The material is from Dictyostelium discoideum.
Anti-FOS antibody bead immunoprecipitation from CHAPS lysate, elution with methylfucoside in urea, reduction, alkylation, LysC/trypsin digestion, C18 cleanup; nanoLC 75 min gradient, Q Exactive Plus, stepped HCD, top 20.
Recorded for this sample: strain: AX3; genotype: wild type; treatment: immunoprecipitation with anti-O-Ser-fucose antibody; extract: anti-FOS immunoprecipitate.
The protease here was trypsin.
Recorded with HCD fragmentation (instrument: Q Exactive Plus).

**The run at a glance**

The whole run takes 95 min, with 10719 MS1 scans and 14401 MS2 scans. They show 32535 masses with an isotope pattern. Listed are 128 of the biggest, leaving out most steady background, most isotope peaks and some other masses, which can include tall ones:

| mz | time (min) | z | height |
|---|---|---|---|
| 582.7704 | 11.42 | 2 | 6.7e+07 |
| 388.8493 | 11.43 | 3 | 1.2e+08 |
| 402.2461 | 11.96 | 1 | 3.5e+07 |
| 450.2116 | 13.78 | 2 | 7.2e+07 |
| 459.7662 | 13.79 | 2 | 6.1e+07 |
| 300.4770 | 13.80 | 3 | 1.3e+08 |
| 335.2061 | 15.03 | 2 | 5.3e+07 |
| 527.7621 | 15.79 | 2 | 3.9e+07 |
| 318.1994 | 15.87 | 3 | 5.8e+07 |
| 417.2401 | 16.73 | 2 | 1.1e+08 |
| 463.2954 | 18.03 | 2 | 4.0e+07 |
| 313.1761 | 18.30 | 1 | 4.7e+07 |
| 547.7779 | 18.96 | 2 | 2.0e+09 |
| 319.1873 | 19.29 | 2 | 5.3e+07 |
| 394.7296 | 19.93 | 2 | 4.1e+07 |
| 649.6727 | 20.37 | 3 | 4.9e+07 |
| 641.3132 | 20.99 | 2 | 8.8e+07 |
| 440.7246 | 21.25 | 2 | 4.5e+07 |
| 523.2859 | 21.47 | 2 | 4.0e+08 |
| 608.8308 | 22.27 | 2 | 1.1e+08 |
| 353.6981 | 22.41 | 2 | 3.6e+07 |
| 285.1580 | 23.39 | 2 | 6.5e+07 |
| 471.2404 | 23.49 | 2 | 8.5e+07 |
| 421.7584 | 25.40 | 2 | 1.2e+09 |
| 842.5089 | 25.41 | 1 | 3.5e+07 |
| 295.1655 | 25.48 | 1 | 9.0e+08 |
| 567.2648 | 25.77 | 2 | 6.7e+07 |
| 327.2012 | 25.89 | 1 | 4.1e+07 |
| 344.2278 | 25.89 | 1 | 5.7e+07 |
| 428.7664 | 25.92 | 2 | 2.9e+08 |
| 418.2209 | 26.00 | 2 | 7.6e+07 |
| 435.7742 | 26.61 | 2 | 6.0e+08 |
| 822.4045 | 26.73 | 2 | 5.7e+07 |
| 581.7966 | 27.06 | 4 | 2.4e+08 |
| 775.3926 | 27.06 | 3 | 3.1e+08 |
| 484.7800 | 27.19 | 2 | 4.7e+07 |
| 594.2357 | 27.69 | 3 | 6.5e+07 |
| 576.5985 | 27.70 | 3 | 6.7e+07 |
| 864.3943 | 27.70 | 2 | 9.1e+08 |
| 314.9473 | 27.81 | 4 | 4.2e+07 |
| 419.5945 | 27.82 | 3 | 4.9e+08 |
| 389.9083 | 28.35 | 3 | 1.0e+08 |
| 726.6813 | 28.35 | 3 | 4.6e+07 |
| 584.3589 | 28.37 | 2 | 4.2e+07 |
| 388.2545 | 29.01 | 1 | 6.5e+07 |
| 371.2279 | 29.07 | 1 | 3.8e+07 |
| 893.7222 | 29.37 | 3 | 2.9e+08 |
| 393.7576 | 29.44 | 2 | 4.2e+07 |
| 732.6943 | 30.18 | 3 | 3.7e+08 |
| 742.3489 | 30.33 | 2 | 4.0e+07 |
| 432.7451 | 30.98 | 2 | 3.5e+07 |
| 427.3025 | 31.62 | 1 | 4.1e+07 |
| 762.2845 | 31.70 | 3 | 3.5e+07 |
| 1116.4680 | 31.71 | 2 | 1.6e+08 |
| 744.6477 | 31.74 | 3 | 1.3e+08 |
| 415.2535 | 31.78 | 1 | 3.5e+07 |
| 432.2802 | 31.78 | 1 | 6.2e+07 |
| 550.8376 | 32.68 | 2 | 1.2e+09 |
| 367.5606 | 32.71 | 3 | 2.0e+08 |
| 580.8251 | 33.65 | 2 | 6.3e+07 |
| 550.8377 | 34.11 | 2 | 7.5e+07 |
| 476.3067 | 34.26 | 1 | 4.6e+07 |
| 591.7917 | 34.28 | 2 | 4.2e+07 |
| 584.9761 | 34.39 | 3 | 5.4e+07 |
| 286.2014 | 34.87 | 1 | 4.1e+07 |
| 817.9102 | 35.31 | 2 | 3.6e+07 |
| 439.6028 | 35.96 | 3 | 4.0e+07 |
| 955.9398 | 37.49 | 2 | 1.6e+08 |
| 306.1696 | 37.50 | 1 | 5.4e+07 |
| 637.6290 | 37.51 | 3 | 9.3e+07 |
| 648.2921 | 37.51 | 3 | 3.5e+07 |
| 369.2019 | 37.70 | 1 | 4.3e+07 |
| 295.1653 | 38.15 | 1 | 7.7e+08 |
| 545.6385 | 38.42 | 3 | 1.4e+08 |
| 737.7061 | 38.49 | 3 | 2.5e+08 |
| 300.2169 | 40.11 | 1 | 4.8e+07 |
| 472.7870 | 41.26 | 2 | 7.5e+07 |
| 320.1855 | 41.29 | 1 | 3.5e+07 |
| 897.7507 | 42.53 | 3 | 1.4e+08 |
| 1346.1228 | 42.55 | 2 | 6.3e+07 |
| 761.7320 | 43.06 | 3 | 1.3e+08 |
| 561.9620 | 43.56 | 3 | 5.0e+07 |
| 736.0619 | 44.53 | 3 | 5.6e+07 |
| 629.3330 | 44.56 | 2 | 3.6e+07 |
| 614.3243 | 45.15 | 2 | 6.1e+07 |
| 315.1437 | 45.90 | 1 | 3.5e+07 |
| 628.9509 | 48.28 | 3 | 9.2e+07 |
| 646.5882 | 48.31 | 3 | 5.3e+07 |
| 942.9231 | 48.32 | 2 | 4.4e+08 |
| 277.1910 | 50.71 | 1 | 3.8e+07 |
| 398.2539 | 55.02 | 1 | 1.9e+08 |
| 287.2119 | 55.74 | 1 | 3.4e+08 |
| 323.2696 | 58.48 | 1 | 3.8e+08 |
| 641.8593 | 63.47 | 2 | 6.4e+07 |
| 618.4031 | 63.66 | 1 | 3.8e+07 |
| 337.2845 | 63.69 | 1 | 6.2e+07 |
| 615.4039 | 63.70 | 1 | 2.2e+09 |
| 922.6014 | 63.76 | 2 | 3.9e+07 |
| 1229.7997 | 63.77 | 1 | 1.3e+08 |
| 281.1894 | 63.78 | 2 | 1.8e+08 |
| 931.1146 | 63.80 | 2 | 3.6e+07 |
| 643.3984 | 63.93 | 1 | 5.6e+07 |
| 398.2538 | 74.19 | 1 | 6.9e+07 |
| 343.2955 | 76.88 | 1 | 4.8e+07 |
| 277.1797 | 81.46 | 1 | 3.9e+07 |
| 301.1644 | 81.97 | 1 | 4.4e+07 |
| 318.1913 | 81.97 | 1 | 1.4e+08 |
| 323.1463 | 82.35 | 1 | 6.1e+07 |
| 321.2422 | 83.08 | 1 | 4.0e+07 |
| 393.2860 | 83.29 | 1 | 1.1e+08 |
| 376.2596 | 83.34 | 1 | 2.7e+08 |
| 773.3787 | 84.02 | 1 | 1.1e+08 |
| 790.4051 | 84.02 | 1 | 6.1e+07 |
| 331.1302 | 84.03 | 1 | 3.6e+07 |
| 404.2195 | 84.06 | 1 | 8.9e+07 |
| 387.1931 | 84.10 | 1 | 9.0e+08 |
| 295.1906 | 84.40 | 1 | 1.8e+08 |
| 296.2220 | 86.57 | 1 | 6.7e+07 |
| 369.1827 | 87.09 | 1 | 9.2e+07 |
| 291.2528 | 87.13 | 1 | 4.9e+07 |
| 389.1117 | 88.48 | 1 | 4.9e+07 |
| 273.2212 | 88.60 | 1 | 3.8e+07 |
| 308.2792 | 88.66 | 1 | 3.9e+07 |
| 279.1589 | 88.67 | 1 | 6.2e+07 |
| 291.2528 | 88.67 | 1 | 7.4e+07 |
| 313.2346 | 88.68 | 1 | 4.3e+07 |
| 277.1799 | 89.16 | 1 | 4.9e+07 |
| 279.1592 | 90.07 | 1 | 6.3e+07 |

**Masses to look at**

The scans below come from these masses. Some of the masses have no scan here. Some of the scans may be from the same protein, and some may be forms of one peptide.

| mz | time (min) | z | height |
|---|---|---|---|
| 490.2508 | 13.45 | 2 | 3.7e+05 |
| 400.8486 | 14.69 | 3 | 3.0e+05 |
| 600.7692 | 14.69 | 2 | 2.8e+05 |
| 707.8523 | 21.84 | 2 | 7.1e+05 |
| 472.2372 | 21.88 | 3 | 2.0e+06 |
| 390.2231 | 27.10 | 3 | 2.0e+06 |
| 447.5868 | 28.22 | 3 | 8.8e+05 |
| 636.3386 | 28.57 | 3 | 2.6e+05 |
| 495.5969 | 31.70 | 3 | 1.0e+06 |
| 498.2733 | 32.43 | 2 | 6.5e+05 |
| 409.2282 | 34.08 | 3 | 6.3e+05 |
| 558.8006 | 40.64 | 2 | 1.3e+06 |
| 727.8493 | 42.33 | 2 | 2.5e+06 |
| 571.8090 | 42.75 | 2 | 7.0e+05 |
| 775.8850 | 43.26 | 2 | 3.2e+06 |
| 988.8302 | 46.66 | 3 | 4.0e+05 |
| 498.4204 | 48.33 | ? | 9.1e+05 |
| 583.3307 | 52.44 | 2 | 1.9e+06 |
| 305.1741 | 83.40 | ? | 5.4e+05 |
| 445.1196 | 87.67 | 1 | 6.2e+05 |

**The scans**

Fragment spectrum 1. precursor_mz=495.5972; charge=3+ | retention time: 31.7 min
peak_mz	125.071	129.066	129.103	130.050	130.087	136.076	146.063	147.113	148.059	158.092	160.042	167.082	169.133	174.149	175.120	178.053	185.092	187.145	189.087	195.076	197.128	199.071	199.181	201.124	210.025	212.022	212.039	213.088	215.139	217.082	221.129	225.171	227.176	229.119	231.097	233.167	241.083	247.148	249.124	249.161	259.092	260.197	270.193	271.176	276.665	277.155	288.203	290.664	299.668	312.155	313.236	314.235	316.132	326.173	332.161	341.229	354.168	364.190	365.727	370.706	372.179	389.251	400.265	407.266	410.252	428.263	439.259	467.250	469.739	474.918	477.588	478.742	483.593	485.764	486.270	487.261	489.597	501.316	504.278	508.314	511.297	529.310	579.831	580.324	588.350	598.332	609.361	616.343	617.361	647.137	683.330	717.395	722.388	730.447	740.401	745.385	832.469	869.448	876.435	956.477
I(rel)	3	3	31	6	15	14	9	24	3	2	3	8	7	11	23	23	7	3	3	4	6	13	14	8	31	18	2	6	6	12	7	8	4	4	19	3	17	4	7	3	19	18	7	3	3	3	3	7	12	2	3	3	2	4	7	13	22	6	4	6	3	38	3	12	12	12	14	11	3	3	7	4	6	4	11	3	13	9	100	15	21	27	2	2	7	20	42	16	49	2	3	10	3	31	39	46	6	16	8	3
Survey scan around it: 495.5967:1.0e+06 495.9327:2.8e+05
Peptide matches:
- RIASTSEMTTFLK [almost certain]
Fragment assignments: 745.39 -> b7; 609.36 -> y5; 740.40 -> y6; 129.10 -> y1-H2O; 529.31 -> b5; 147.11 -> y1; 511.30 -> b5-H2O; 598.33 -> b6-H2O; 260.20 -> y2; 616.34 -> b6; 869.45 -> y7; 130.09 -> y1-NH3; 508.31 -> y4; 489.60 -> p-H2O^3+; 341.23 -> b3; 407.27 -> y3; 428.26 -> b4; 410.25 -> b4-H2O; 299.67 -> b6-H2O^2+; 717.40 -> a7; 501.32 -> a5; 270.19 -> b2; 588.35 -> a6; 370.71 -> y6^2+; 364.19 -> b7-H2O^2+; 478.74 -> y8^2+; 722.39 -> y6-H2O; 956.48 -> y8; 313.24 -> a3; 400.27 -> a4; 469.74 -> y8-H2O^2+

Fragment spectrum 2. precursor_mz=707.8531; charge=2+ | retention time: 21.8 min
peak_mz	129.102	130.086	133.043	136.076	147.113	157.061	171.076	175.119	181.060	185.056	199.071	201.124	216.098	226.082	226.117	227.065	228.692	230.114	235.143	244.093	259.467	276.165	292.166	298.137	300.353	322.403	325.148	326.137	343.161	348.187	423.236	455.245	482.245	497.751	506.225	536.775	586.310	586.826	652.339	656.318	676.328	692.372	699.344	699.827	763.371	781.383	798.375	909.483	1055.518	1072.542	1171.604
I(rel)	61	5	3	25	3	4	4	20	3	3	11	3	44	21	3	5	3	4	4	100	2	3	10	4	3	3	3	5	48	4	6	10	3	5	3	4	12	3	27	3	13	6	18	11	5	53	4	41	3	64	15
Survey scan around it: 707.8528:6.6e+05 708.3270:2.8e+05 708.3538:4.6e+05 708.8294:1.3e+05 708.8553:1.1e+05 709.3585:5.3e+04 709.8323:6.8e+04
Peptide matches:
- NEVYKETQFTR [almost certain]
Fragment assignments: 244.09 -> b2; 1072.54 -> y8; 781.38 -> y6; 343.16 -> b3; 216.10 -> a2; 909.48 -> y7; 652.34 -> y5; 136.08 -> imm Y; 226.08 -> b2-H2O; 175.12 -> y1; 699.34 -> p-NH3^2+; 1171.60 -> y9; 586.31 -> y9^2+; 292.17 -> int YK; 455.25 -> y7^2+; 423.24 -> y3; 763.37 -> b6; 326.14 -> b3-NH3; 227.07 -> b2-NH3; 536.78 -> y8^2+; 230.11 -> int TQ; 1055.52 -> y8-NH3; 276.17 -> y2; 506.23 -> b4; 325.15 -> b3-H2O

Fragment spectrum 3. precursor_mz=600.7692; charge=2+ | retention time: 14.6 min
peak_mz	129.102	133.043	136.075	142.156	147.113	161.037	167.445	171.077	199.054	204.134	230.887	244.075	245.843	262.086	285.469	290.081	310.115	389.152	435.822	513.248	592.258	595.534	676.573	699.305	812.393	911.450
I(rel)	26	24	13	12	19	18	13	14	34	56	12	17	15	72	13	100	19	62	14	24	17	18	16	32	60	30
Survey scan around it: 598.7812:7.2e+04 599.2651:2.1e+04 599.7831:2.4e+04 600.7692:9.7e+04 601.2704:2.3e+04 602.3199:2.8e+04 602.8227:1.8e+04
Peptide matches:
- C(+57.02)EVLADHGDGK [almost certain]
Fragment assignments: 290.08 -> b2; 262.09 -> a2; 389.15 -> b3; 812.39 -> y8; 204.13 -> y2; 699.31 -> y7; 911.45 -> y9; 129.10 -> y1-H2O; 513.25 -> y5; 133.04 -> a1; 310.12 -> int DHG; 147.11 -> y1; 592.26 -> p-NH3^2+

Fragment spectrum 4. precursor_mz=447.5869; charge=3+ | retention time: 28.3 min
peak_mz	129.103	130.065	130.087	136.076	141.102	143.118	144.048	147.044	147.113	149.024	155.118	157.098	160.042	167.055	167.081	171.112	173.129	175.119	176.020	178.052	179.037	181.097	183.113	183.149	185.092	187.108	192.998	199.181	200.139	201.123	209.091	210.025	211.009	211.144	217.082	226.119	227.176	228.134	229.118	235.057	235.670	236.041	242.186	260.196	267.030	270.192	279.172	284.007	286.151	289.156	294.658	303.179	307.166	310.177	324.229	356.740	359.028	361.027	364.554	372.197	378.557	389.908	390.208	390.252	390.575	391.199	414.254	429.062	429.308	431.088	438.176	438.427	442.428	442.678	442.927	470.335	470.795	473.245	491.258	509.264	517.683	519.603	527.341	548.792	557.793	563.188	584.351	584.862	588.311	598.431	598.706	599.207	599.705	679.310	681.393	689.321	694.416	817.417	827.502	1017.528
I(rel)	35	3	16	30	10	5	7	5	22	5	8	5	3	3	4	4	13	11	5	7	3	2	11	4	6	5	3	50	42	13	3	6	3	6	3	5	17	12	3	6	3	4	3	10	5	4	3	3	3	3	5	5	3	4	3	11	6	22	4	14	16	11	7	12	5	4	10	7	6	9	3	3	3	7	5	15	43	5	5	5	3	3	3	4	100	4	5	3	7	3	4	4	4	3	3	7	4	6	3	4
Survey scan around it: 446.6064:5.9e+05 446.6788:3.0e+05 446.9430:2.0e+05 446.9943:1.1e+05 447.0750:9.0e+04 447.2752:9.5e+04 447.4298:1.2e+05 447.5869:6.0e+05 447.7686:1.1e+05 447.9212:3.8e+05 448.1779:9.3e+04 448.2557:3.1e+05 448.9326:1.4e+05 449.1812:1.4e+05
Peptide matches:
- IIPSLKSEYYK [almost certain]
Fragment assignments: 557.79 -> y9^2+; 199.18 -> a2; 129.10 -> y1-H2O; 136.08 -> imm Y; 147.11 -> y1; 227.18 -> b2; 130.09 -> y1-NH3; 372.20 -> y9^3+; 689.32 -> y5; 817.42 -> y6; 473.25 -> y3; 509.26 -> y8^2+; 1017.53 -> y8; 548.79 -> y9-H2O^2+; 310.18 -> y2; 324.23 -> b3

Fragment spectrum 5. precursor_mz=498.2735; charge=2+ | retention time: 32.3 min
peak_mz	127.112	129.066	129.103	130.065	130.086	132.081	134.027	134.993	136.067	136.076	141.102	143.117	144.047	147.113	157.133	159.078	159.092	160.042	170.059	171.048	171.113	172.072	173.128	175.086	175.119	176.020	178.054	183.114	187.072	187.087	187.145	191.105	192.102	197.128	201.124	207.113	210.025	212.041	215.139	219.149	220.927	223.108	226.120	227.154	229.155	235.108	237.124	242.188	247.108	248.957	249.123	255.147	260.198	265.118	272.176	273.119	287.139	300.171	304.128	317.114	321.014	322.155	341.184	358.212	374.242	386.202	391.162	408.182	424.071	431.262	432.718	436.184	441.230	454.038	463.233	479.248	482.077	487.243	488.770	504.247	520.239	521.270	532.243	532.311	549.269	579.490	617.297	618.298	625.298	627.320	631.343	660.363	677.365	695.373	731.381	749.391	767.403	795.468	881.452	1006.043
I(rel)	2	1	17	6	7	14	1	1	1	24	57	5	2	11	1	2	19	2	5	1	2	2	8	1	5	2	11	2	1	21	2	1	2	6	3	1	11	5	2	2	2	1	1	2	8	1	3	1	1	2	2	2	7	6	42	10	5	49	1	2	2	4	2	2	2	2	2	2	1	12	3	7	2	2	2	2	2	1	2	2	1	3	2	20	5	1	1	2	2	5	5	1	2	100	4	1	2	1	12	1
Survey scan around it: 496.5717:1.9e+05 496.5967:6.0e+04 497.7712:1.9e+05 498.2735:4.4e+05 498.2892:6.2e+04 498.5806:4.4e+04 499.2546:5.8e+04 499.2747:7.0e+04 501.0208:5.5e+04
Peptide matches:
- LWYTGNIK picked at isotope +1 [almost certain]
Fragment assignments: 695.37 -> y6; 300.17 -> b2; 272.18 -> a2; 136.08 -> imm Y; 532.31 -> y5; 159.09 -> imm W; 129.10 -> y1-H2O; 881.45 -> y7; 431.26 -> y4; 147.11 -> y1; 273.12 -> int TGN; 436.18 -> int YTGN; 130.09 -> y1-NH3; 260.20 -> y2; 265.12 -> int YT; 432.72 -> y7-NH3^2+; 237.12 -> int YT-CO; 386.20 -> int TGNI; 463.23 -> b3; 677.37 -> y6-H2O; 172.07 -> int GN; 441.23 -> y7^2+; 159.08 -> int TG; 374.24 -> y3; 488.77 -> p-H2O^2+; 242.19 -> y2-H2O; 247.11 -> int YT-H2O

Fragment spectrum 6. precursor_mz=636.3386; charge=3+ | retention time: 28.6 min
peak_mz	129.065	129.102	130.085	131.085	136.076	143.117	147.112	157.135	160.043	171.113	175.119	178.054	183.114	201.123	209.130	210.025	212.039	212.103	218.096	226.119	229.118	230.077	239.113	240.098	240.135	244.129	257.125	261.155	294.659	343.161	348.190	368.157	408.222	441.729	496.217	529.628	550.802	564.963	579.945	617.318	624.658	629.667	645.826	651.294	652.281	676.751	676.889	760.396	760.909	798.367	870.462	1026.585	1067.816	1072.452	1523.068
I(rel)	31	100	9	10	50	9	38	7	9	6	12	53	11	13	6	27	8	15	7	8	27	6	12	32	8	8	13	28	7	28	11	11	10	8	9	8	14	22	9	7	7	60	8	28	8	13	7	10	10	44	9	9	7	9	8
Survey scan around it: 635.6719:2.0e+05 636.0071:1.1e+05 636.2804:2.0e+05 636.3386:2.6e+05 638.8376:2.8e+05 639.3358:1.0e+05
Peptide matches:
- QQQQQQKPNYLLFNK picked at isotope +2 [highly likely]
Fragment assignments: 129.10 -> y1-H2O; 629.67 -> p-H2O^3+; 136.08 -> imm Y; 147.11 -> y1; 240.10 -> b2-NH3; 261.16 -> y2; 257.13 -> b2; 239.11 -> b2-H2O; 368.16 -> b3-NH3; 408.22 -> y3; 760.91 -> y12^2+; 496.22 -> b4-NH3; 130.09 -> y1-NH3; 244.13 -> y2-NH3

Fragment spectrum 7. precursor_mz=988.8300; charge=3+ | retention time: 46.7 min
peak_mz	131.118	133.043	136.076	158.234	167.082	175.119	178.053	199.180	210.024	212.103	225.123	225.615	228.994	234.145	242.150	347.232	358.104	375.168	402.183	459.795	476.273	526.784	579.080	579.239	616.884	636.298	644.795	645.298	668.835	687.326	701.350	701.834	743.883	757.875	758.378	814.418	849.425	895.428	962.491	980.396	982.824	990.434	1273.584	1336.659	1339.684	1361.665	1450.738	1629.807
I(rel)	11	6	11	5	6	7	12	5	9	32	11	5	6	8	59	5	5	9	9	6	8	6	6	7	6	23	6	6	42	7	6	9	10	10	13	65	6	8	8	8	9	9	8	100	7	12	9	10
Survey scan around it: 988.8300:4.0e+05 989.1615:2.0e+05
Peptide matches:
- IQC(+57.02)YSSNQHLGIIIPNYLNVC(+57.02)EISK picked at isotope +1 [highly likely]
Fragment assignments: 1336.66 -> y11; 814.42 -> b14^2+; 242.15 -> b2; 668.84 -> y11^2+; 212.10 -> int PN; 636.30 -> y5; 758.38 -> b13^2+ isotope; 1361.67 -> y23^2+; 136.08 -> imm Y; 225.12 -> b2-NH3; 757.88 -> b13^2+; 982.82 -> p-NH3^3+; 402.18 -> b3; 375.17 -> int PNY; 962.49 -> y8; 476.27 -> y4; 234.15 -> y2; 849.43 -> y7; 133.04 -> imm C(cam); 645.30 -> b11^2+ isotope; 644.80 -> b11^2+; 347.23 -> y3

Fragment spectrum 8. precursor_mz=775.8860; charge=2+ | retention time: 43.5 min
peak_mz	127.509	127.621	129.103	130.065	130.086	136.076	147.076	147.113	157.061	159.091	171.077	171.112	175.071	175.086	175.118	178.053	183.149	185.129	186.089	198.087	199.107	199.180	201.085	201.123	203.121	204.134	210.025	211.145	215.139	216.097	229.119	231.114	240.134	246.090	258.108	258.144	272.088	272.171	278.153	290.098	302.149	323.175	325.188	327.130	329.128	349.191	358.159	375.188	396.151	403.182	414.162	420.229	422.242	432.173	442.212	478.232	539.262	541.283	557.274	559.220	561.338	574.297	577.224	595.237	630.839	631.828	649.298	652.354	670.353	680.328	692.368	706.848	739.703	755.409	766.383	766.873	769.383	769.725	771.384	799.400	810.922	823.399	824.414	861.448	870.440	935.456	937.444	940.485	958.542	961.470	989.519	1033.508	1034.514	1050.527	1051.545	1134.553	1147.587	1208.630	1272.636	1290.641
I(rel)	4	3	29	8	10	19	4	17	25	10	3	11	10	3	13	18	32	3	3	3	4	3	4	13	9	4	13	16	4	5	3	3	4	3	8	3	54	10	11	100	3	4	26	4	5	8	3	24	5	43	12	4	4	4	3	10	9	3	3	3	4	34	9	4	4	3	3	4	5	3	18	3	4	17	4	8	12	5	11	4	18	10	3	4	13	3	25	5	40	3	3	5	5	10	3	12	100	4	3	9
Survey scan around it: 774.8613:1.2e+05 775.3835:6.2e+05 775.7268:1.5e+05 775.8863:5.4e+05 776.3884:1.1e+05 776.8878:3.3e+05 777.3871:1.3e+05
Peptide matches:
- SSDLPINMTIEAMK picked at isotope +1 [almost certain]
Fragment assignments: 1147.59 -> y10; 290.10 -> b3; 272.09 -> b3-H2O; 403.18 -> b4; 574.30 -> y10^2+; 183.15 -> int LP-CO; 129.10 -> y1-H2O; 325.19 -> int PIN; 157.06 -> b2-H2O; 937.44 -> y8; 375.19 -> a4; 692.37 -> y6; 147.11 -> y1; 211.15 -> int LP; 201.12 -> int DL-CO; 278.15 -> y2; 1050.53 -> y9; 823.40 -> y7; 175.07 -> b2; 130.09 -> y1-NH3; 478.23 -> y4; 349.19 -> y3; 766.87 -> p-NH3^2+; 1034.51 -> y9-NH3 isotope; 1033.51 -> y9-NH3; 630.84 -> y11^2+; 766.38 -> p-H2O^2+; 147.08 -> a2; 215.14 -> int TI; 201.09 -> int EA; 246.09 -> int NM; 229.12 -> int DL; 557.27 -> int PINMT

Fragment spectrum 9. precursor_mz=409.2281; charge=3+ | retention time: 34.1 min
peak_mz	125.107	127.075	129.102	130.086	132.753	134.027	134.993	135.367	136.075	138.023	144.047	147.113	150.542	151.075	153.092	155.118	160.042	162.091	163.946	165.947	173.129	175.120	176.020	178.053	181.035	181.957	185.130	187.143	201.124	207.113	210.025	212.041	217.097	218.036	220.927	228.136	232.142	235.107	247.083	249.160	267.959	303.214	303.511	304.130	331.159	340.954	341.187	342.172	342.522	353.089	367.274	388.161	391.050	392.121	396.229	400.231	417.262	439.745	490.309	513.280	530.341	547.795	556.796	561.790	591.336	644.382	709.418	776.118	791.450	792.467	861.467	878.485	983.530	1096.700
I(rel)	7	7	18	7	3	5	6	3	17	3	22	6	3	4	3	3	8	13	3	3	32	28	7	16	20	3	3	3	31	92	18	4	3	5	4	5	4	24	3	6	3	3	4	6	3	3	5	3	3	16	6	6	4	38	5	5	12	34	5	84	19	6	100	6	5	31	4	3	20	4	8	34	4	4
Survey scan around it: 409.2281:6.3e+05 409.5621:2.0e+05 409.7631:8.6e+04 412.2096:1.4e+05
Peptide matches:
- LSFSFNINKR [almost certain]
Fragment assignments: 556.80 -> y9^2+; 207.11 -> int SF-CO; 513.28 -> y8^2+; 439.75 -> y7^2+; 878.49 -> y7; 173.13 -> a2; 644.38 -> y5; 201.12 -> b2; 175.12 -> y1; 235.11 -> int SF; 791.45 -> y6; 530.34 -> y4; 547.80 -> y9-H2O^2+; 228.14 -> int NI; 400.23 -> y3-NH3; 396.23 -> y6^2+; 303.21 -> y2; 217.10 -> int SF-H2O; 342.52 -> y8^3+

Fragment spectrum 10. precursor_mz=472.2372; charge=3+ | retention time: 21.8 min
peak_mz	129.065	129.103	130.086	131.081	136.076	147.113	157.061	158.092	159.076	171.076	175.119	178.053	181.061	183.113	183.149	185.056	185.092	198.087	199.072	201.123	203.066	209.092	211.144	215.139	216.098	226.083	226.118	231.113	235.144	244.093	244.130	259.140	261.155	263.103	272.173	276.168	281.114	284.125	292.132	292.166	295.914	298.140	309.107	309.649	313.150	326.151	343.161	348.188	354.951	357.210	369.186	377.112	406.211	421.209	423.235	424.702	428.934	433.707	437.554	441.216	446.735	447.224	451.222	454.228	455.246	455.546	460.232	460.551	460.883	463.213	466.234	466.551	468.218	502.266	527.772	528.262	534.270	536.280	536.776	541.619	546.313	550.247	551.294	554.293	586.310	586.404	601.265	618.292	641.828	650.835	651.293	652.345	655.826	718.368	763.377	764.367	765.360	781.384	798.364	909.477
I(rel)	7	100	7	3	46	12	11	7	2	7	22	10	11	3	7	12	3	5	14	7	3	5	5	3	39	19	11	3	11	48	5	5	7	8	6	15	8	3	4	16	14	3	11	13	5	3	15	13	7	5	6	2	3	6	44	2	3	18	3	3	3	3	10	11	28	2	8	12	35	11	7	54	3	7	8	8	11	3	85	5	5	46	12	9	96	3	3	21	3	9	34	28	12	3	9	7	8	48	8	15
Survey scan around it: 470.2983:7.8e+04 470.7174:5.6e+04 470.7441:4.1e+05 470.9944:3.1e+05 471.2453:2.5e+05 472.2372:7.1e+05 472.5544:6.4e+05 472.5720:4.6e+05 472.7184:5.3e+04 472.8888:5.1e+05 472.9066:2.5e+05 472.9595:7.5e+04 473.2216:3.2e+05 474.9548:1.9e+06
Same neutral mass as scan 2, in a different charge state and at about the same time. The peaks in common include scan 2's y2, y3, y5, y6, y7, y7^2+, y8^2+ and y9^2+.
Peptide matches:
- NEVYKETQFTR [almost certain]
Fragment assignments: 586.31 -> y9^2+; 536.78 -> y8^2+; 781.38 -> y6; 244.09 -> b2; 136.08 -> imm Y; 423.24 -> y3; 216.10 -> a2; 652.35 -> y5; 455.25 -> y7^2+; 175.12 -> y1; 226.08 -> b2-H2O; 292.17 -> int YK; 909.48 -> y7; 276.17 -> y2; 343.16 -> b3; 551.29 -> y4; 534.27 -> y4-NH3; 650.84 -> y10^2+; 528.26 -> y8-NH3^2+; 527.77 -> y8-H2O^2+; 466.23 -> p-H2O^3+; 158.09 -> y1-NH3; 421.21 -> int YKE; 259.14 -> y2-NH3; 446.74 -> y7-NH3^2+; 641.83 -> y10-H2O^2+; 406.21 -> y3-NH3
Likely also present: KLDNM(+15.99)FTSDSNK, 3+, precursor 472.55. Ions: 147.11 -> y1; 261.16 -> y2; 348.19 -> y3; 463.21 -> y4; 550.25 -> y5; 618.29 -> b5; 651.29 -> y6; 765.36 -> b6; 798.36 -> y7

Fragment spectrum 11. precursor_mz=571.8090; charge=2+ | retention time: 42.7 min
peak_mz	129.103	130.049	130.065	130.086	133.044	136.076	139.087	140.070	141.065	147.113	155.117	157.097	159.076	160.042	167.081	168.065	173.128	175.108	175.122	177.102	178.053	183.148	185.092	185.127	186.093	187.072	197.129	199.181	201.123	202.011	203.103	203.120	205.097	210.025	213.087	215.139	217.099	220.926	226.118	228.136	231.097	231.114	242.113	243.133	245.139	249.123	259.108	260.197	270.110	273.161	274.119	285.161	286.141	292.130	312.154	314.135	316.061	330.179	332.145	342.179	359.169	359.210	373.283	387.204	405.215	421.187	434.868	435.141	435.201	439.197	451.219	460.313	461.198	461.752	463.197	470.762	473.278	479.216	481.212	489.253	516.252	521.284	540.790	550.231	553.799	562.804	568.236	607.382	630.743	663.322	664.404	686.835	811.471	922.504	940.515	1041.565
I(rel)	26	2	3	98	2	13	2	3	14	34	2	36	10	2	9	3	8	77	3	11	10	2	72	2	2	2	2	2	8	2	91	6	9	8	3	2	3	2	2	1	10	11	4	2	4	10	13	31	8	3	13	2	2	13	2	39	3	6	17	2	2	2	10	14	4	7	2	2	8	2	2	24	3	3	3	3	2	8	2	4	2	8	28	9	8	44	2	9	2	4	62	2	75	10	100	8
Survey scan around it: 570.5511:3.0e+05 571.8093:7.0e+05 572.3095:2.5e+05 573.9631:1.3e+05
Peptide matches:
- TTEFGFSILK [almost certain]
Fragment assignments: 940.52 -> y8; 130.09 -> y1-NH3; 203.10 -> b2; 175.11 -> a2; 811.47 -> y7; 185.09 -> b2-H2O; 664.40 -> y6; 562.80 -> p-H2O^2+; 314.14 -> b3-H2O; 147.11 -> y1; 260.20 -> y2; 129.10 -> y1-H2O; 460.31 -> y4; 332.15 -> b3; 292.13 -> int GFS; 274.12 -> int GFS-H2O; 177.10 -> int FG-CO; 922.50 -> y8-H2O; 231.10 -> int TE; 373.28 -> y3; 205.10 -> int FG; 607.38 -> y5; 173.13 -> int SI-CO; 521.28 -> y9^2+; 201.12 -> int SI; 1041.57 -> y9; 479.22 -> b4; 405.22 -> int GFSI; 461.20 -> b4-H2O; 470.76 -> y8^2+; 461.75 -> y8-H2O^2+; 213.09 -> int TE-H2O; 439.20 -> int FGFS; 481.21 -> int EFGF; 451.22 -> a4

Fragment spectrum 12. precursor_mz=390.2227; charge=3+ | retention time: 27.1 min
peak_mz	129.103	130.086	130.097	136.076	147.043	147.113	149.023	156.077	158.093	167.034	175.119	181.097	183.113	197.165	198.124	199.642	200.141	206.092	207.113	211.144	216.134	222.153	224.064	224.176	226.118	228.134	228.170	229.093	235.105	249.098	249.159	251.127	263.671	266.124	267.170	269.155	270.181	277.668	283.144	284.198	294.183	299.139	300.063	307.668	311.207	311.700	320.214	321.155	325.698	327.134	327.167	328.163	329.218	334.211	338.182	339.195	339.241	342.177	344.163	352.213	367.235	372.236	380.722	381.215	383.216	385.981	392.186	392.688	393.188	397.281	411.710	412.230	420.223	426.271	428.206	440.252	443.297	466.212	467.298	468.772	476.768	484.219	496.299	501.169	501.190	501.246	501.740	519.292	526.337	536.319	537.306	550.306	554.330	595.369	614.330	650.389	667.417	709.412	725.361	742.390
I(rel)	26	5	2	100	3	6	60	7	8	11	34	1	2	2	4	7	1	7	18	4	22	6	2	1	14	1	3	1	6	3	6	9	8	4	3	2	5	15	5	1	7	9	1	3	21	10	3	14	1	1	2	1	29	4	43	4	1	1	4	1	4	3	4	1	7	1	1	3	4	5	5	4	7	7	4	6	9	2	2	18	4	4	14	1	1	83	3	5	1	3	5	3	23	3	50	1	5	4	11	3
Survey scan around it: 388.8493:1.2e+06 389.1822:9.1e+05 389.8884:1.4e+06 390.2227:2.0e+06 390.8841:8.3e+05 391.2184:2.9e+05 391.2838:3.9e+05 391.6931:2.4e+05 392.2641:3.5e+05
Peptide matches:
- SKLPQLYYR picked at isotope +1 [almost certain]
Fragment assignments: 136.08 -> imm Y; 501.25 -> y3; 614.33 -> y4; 338.18 -> y2; 175.12 -> y1; 329.22 -> b3; 554.33 -> b5; 216.13 -> b2; 311.21 -> b3-H2O; 277.67 -> b5^2+; 321.16 -> y2-NH3; 226.12 -> int PQ; 725.36 -> y5-NH3; 299.14 -> int YY-CO; 251.13 -> y3^2+; 158.09 -> y1-NH3; 420.22 -> y6^2+; 426.27 -> b4; 667.42 -> b6; 411.71 -> y6-NH3^2+; 537.31 -> b5-NH3; 198.12 -> b2-H2O; 211.14 -> int LP; 334.21 -> b6^2+; 484.22 -> y3-NH3; 476.77 -> y7^2+; 536.32 -> b5-H2O; 307.67 -> y4^2+; 742.39 -> y5; 467.30 -> int KLPQ; 269.16 -> b5-NH3^2+; 526.34 -> a5; 339.24 -> int KLP; 327.13 -> int YY; 325.70 -> b6-NH3^2+; 650.39 -> b6-NH3

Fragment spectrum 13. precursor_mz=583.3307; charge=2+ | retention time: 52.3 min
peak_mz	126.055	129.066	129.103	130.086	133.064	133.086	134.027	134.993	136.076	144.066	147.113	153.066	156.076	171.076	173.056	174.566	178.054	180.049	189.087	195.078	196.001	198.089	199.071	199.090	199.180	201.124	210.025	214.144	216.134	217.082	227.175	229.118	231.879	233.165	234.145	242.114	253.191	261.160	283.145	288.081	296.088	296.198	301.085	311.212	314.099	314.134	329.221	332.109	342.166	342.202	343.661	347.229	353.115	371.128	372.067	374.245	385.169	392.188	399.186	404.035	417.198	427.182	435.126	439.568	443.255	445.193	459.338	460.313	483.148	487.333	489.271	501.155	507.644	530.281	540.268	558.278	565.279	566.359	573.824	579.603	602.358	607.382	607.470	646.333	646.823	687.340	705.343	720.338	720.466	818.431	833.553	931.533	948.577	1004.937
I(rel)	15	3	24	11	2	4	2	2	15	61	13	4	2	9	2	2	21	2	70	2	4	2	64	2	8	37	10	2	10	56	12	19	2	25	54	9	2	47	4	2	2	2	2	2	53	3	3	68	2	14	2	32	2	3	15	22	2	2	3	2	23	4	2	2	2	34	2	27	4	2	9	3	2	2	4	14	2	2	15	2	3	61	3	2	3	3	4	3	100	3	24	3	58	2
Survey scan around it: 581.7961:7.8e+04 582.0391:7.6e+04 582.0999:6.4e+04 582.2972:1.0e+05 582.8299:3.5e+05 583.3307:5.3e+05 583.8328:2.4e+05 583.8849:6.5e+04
Peptide matches:
- DTDILFLLSK picked at isotope +1 [almost certain]
Fragment assignments: 720.47 -> y6; 189.09 -> a2; 332.11 -> b3; 199.07 -> b2-H2O; 607.38 -> y5; 948.58 -> y8; 217.08 -> b2; 234.15 -> y2; 314.10 -> b3-H2O; 261.16 -> int LF; 201.12 -> int LS; 445.19 -> b4; 347.23 -> y3; 460.31 -> y4; 233.17 -> int LF-CO; 833.55 -> y7; 129.10 -> y1-H2O; 417.20 -> a4; 374.25 -> int ILF; 229.12 -> int DI; 573.82 -> p-H2O^2+; 558.28 -> b5; 342.20 -> int DIL; 147.11 -> y1; 227.18 -> int IL; 130.09 -> y1-NH3; 216.13 -> y2-H2O; 489.27 -> int DILF; 199.18 -> int IL-CO; 427.18 -> b4-H2O; 705.34 -> b6; 540.27 -> b5-H2O; 329.22 -> y3-H2O; 687.34 -> b6-H2O; 818.43 -> b7; 530.28 -> a5

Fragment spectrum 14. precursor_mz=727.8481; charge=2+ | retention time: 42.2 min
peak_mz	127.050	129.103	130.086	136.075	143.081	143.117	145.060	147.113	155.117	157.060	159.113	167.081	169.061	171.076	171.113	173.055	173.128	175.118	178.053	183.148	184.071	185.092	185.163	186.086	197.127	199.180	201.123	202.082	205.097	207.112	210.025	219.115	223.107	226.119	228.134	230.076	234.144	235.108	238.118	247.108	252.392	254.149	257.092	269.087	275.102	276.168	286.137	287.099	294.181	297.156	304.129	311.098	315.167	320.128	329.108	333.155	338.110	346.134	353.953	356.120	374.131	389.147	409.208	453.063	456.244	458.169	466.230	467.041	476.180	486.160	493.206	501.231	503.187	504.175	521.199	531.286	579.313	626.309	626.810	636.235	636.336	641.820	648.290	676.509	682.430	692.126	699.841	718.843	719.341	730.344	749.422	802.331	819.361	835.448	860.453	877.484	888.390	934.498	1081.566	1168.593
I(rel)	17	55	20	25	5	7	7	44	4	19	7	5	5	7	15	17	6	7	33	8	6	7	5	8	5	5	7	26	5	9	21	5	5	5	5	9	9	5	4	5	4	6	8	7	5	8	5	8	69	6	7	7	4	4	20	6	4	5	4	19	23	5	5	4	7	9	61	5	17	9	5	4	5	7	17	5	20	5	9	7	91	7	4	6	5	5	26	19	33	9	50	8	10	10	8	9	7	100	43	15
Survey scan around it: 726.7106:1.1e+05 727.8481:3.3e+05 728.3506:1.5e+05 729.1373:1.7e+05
Peptide matches:
- GDNSFGQLGLGDFK [almost certain]
Fragment assignments: 934.50 -> y9; 636.34 -> y6; 294.18 -> y2; 466.23 -> y4; 129.10 -> y1-H2O; 749.42 -> y7; 147.11 -> y1; 1081.57 -> y10; 719.34 -> p-NH3^2+; 202.08 -> int NS; 374.13 -> b4; 579.31 -> y5; 130.09 -> y1-NH3; 718.84 -> p-H2O^2+; 356.12 -> b4-H2O; 173.06 -> b2; 521.20 -> b5; 1168.59 -> y11; 171.11 -> int LG; 819.36 -> b8; 877.48 -> y8; 230.08 -> int DN; 207.11 -> int SF-CO; 802.33 -> b8-NH3; 287.10 -> b3; 186.09 -> int GQ; 860.45 -> y8-NH3; 276.17 -> y2-H2O; 269.09 -> b3-H2O; 641.82 -> y12^2+; 143.12 -> int LG-CO; 504.18 -> b5-NH3; 145.06 -> a2; 333.16 -> int FGQ; 184.07 -> int NS-H2O; 409.21 -> y3; 493.21 -> a5; 228.13 -> int GLG; 503.19 -> b5-H2O; 235.11 -> int SF; 346.13 -> a4; 205.10 -> int FG

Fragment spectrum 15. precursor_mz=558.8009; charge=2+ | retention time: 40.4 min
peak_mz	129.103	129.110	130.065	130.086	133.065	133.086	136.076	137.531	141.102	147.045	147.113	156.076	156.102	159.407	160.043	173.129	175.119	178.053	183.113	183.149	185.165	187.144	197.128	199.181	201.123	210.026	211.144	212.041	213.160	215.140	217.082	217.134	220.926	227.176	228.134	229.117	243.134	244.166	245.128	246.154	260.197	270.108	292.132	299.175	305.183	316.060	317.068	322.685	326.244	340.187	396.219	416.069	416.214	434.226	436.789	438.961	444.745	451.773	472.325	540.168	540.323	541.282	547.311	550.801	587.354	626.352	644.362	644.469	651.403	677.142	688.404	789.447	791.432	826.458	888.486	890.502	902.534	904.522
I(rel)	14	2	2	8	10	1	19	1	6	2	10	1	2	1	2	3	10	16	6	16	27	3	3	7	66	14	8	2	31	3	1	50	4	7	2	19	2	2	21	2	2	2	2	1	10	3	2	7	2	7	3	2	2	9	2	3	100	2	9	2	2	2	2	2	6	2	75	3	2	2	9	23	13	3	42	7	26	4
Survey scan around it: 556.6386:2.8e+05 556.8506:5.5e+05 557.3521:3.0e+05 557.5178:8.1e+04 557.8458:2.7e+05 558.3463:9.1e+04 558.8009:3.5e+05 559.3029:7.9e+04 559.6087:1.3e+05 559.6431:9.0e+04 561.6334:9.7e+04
Peptide matches:
- DLPFPIEGTK [almost certain]
Fragment assignments: 444.75 -> y8^2+; 644.36 -> y6; 201.12 -> a2; 217.13 -> int PF-CO; 888.49 -> y8; 245.13 -> int PF; 229.12 -> b2; 183.15 -> int LP-CO; 129.10 -> y1-H2O; 791.43 -> y7; 147.11 -> y1; 305.18 -> y3; 434.23 -> y4; 211.14 -> int LP; 130.09 -> y1-NH3; 340.19 -> int PIE; 322.69 -> y6^2+; 215.14 -> int IE-CO; 396.22 -> y7^2+; 547.31 -> y5; 626.35 -> y6-H2O; 416.21 -> y4-H2O; 243.13 -> int IE
Likely also present: VLITTDILAR, 2+, precursor 557.85. Ions: 175.12 -> y1; 213.16 -> b2; 246.15 -> y2; 326.24 -> b3; 472.33 -> y4; 587.35 -> y5; 688.40 -> y6; 789.45 -> y7; 902.53 -> y8

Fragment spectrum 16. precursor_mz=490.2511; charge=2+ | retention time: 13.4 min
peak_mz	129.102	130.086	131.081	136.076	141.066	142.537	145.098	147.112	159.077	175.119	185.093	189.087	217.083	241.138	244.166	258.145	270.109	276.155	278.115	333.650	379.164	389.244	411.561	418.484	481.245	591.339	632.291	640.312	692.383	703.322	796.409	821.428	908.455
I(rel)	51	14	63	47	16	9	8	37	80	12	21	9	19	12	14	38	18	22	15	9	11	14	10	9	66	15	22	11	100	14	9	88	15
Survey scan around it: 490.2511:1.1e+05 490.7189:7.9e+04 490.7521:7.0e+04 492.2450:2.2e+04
Peptide matches:
- ASETTTIEK [almost certain]
Fragment assignments: 692.38 -> y6; 821.43 -> y7; 159.08 -> b2; 481.25 -> p-H2O^2+; 131.08 -> a2; 129.10 -> y1-H2O; 258.15 -> y2-H2O; 147.11 -> y1; 276.16 -> y2; 217.08 -> int SE; 270.11 -> b3-H2O; 141.07 -> b2-H2O; 591.34 -> y5; 908.46 -> y8; 130.09 -> y1-NH3; 389.24 -> y3; 189.09 -> int SE-CO

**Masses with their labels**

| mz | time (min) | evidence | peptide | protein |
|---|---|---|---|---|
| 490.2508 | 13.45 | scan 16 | ASETTTIEK | RCR-type E3 ubiquitin transferase (Q54P29) |
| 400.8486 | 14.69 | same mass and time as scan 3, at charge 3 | C(+57.02)EVLADHGDGK | RCR-type E3 ubiquitin transferase (Q54P29) |
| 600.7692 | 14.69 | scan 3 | C(+57.02)EVLADHGDGK | RCR-type E3 ubiquitin transferase (Q54P29) |
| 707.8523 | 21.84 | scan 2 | NEVYKETQFTR | RCR-type E3 ubiquitin transferase (Q54P29) |
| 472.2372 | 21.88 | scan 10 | NEVYKETQFTR | RCR-type E3 ubiquitin transferase (Q54P29) |
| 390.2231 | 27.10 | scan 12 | SKLPQLYYR picked at isotope +1 | RCR-type E3 ubiquitin transferase (Q54P29) |
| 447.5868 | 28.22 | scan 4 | IIPSLKSEYYK | RCR-type E3 ubiquitin transferase (Q54P29) |
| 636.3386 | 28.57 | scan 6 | QQQQQQKPNYLLFNK picked at isotope +2 | RCR-type E3 ubiquitin transferase (Q54P29) |
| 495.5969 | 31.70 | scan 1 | RIASTSEMTTFLK | RCR-type E3 ubiquitin transferase (Q54P29) |
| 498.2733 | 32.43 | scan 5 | LWYTGNIK picked at isotope +1 | RCR-type E3 ubiquitin transferase (Q54P29) |
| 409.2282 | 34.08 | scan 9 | LSFSFNINKR | RCR-type E3 ubiquitin transferase (Q54P29) |
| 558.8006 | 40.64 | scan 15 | DLPFPIEGTK | RCR-type E3 ubiquitin transferase (Q54P29) |
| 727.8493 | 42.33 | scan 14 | GDNSFGQLGLGDFK | RCR-type E3 ubiquitin transferase (Q54P29) |
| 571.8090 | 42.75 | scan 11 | TTEFGFSILK | RCR-type E3 ubiquitin transferase (Q54P29) |
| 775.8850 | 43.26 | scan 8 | SSDLPINMTIEAMK picked at isotope +1 | RCR-type E3 ubiquitin transferase (Q54P29) |
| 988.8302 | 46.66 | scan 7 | IQC(+57.02)YSSNQHLGIIIPNYLNVC(+57.02)EISK picked at isotope +1 | RCR-type E3 ubiquitin transferase (Q54P29) |
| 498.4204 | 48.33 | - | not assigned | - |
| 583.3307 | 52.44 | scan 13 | DTDILFLLSK picked at isotope +1 | RCR-type E3 ubiquitin transferase (Q54P29) |
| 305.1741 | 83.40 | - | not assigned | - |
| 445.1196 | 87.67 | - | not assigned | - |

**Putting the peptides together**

- Scans 1, 2, 3, 4, 5, 6, 7, 8, 9, 10, 11, 12, 13, 14, 15 and 16: 15 peptides of RCR-type E3 ubiquitin transferase (DDB_G0284853, Q54P29). These scans cover residues 667-680, 687-707, 712-731, 765-778, 789-798, 815-822, 851-869, 875-899, 901-915, 964-973, 1039-1049 and 1065-1077 of its 4164 residues.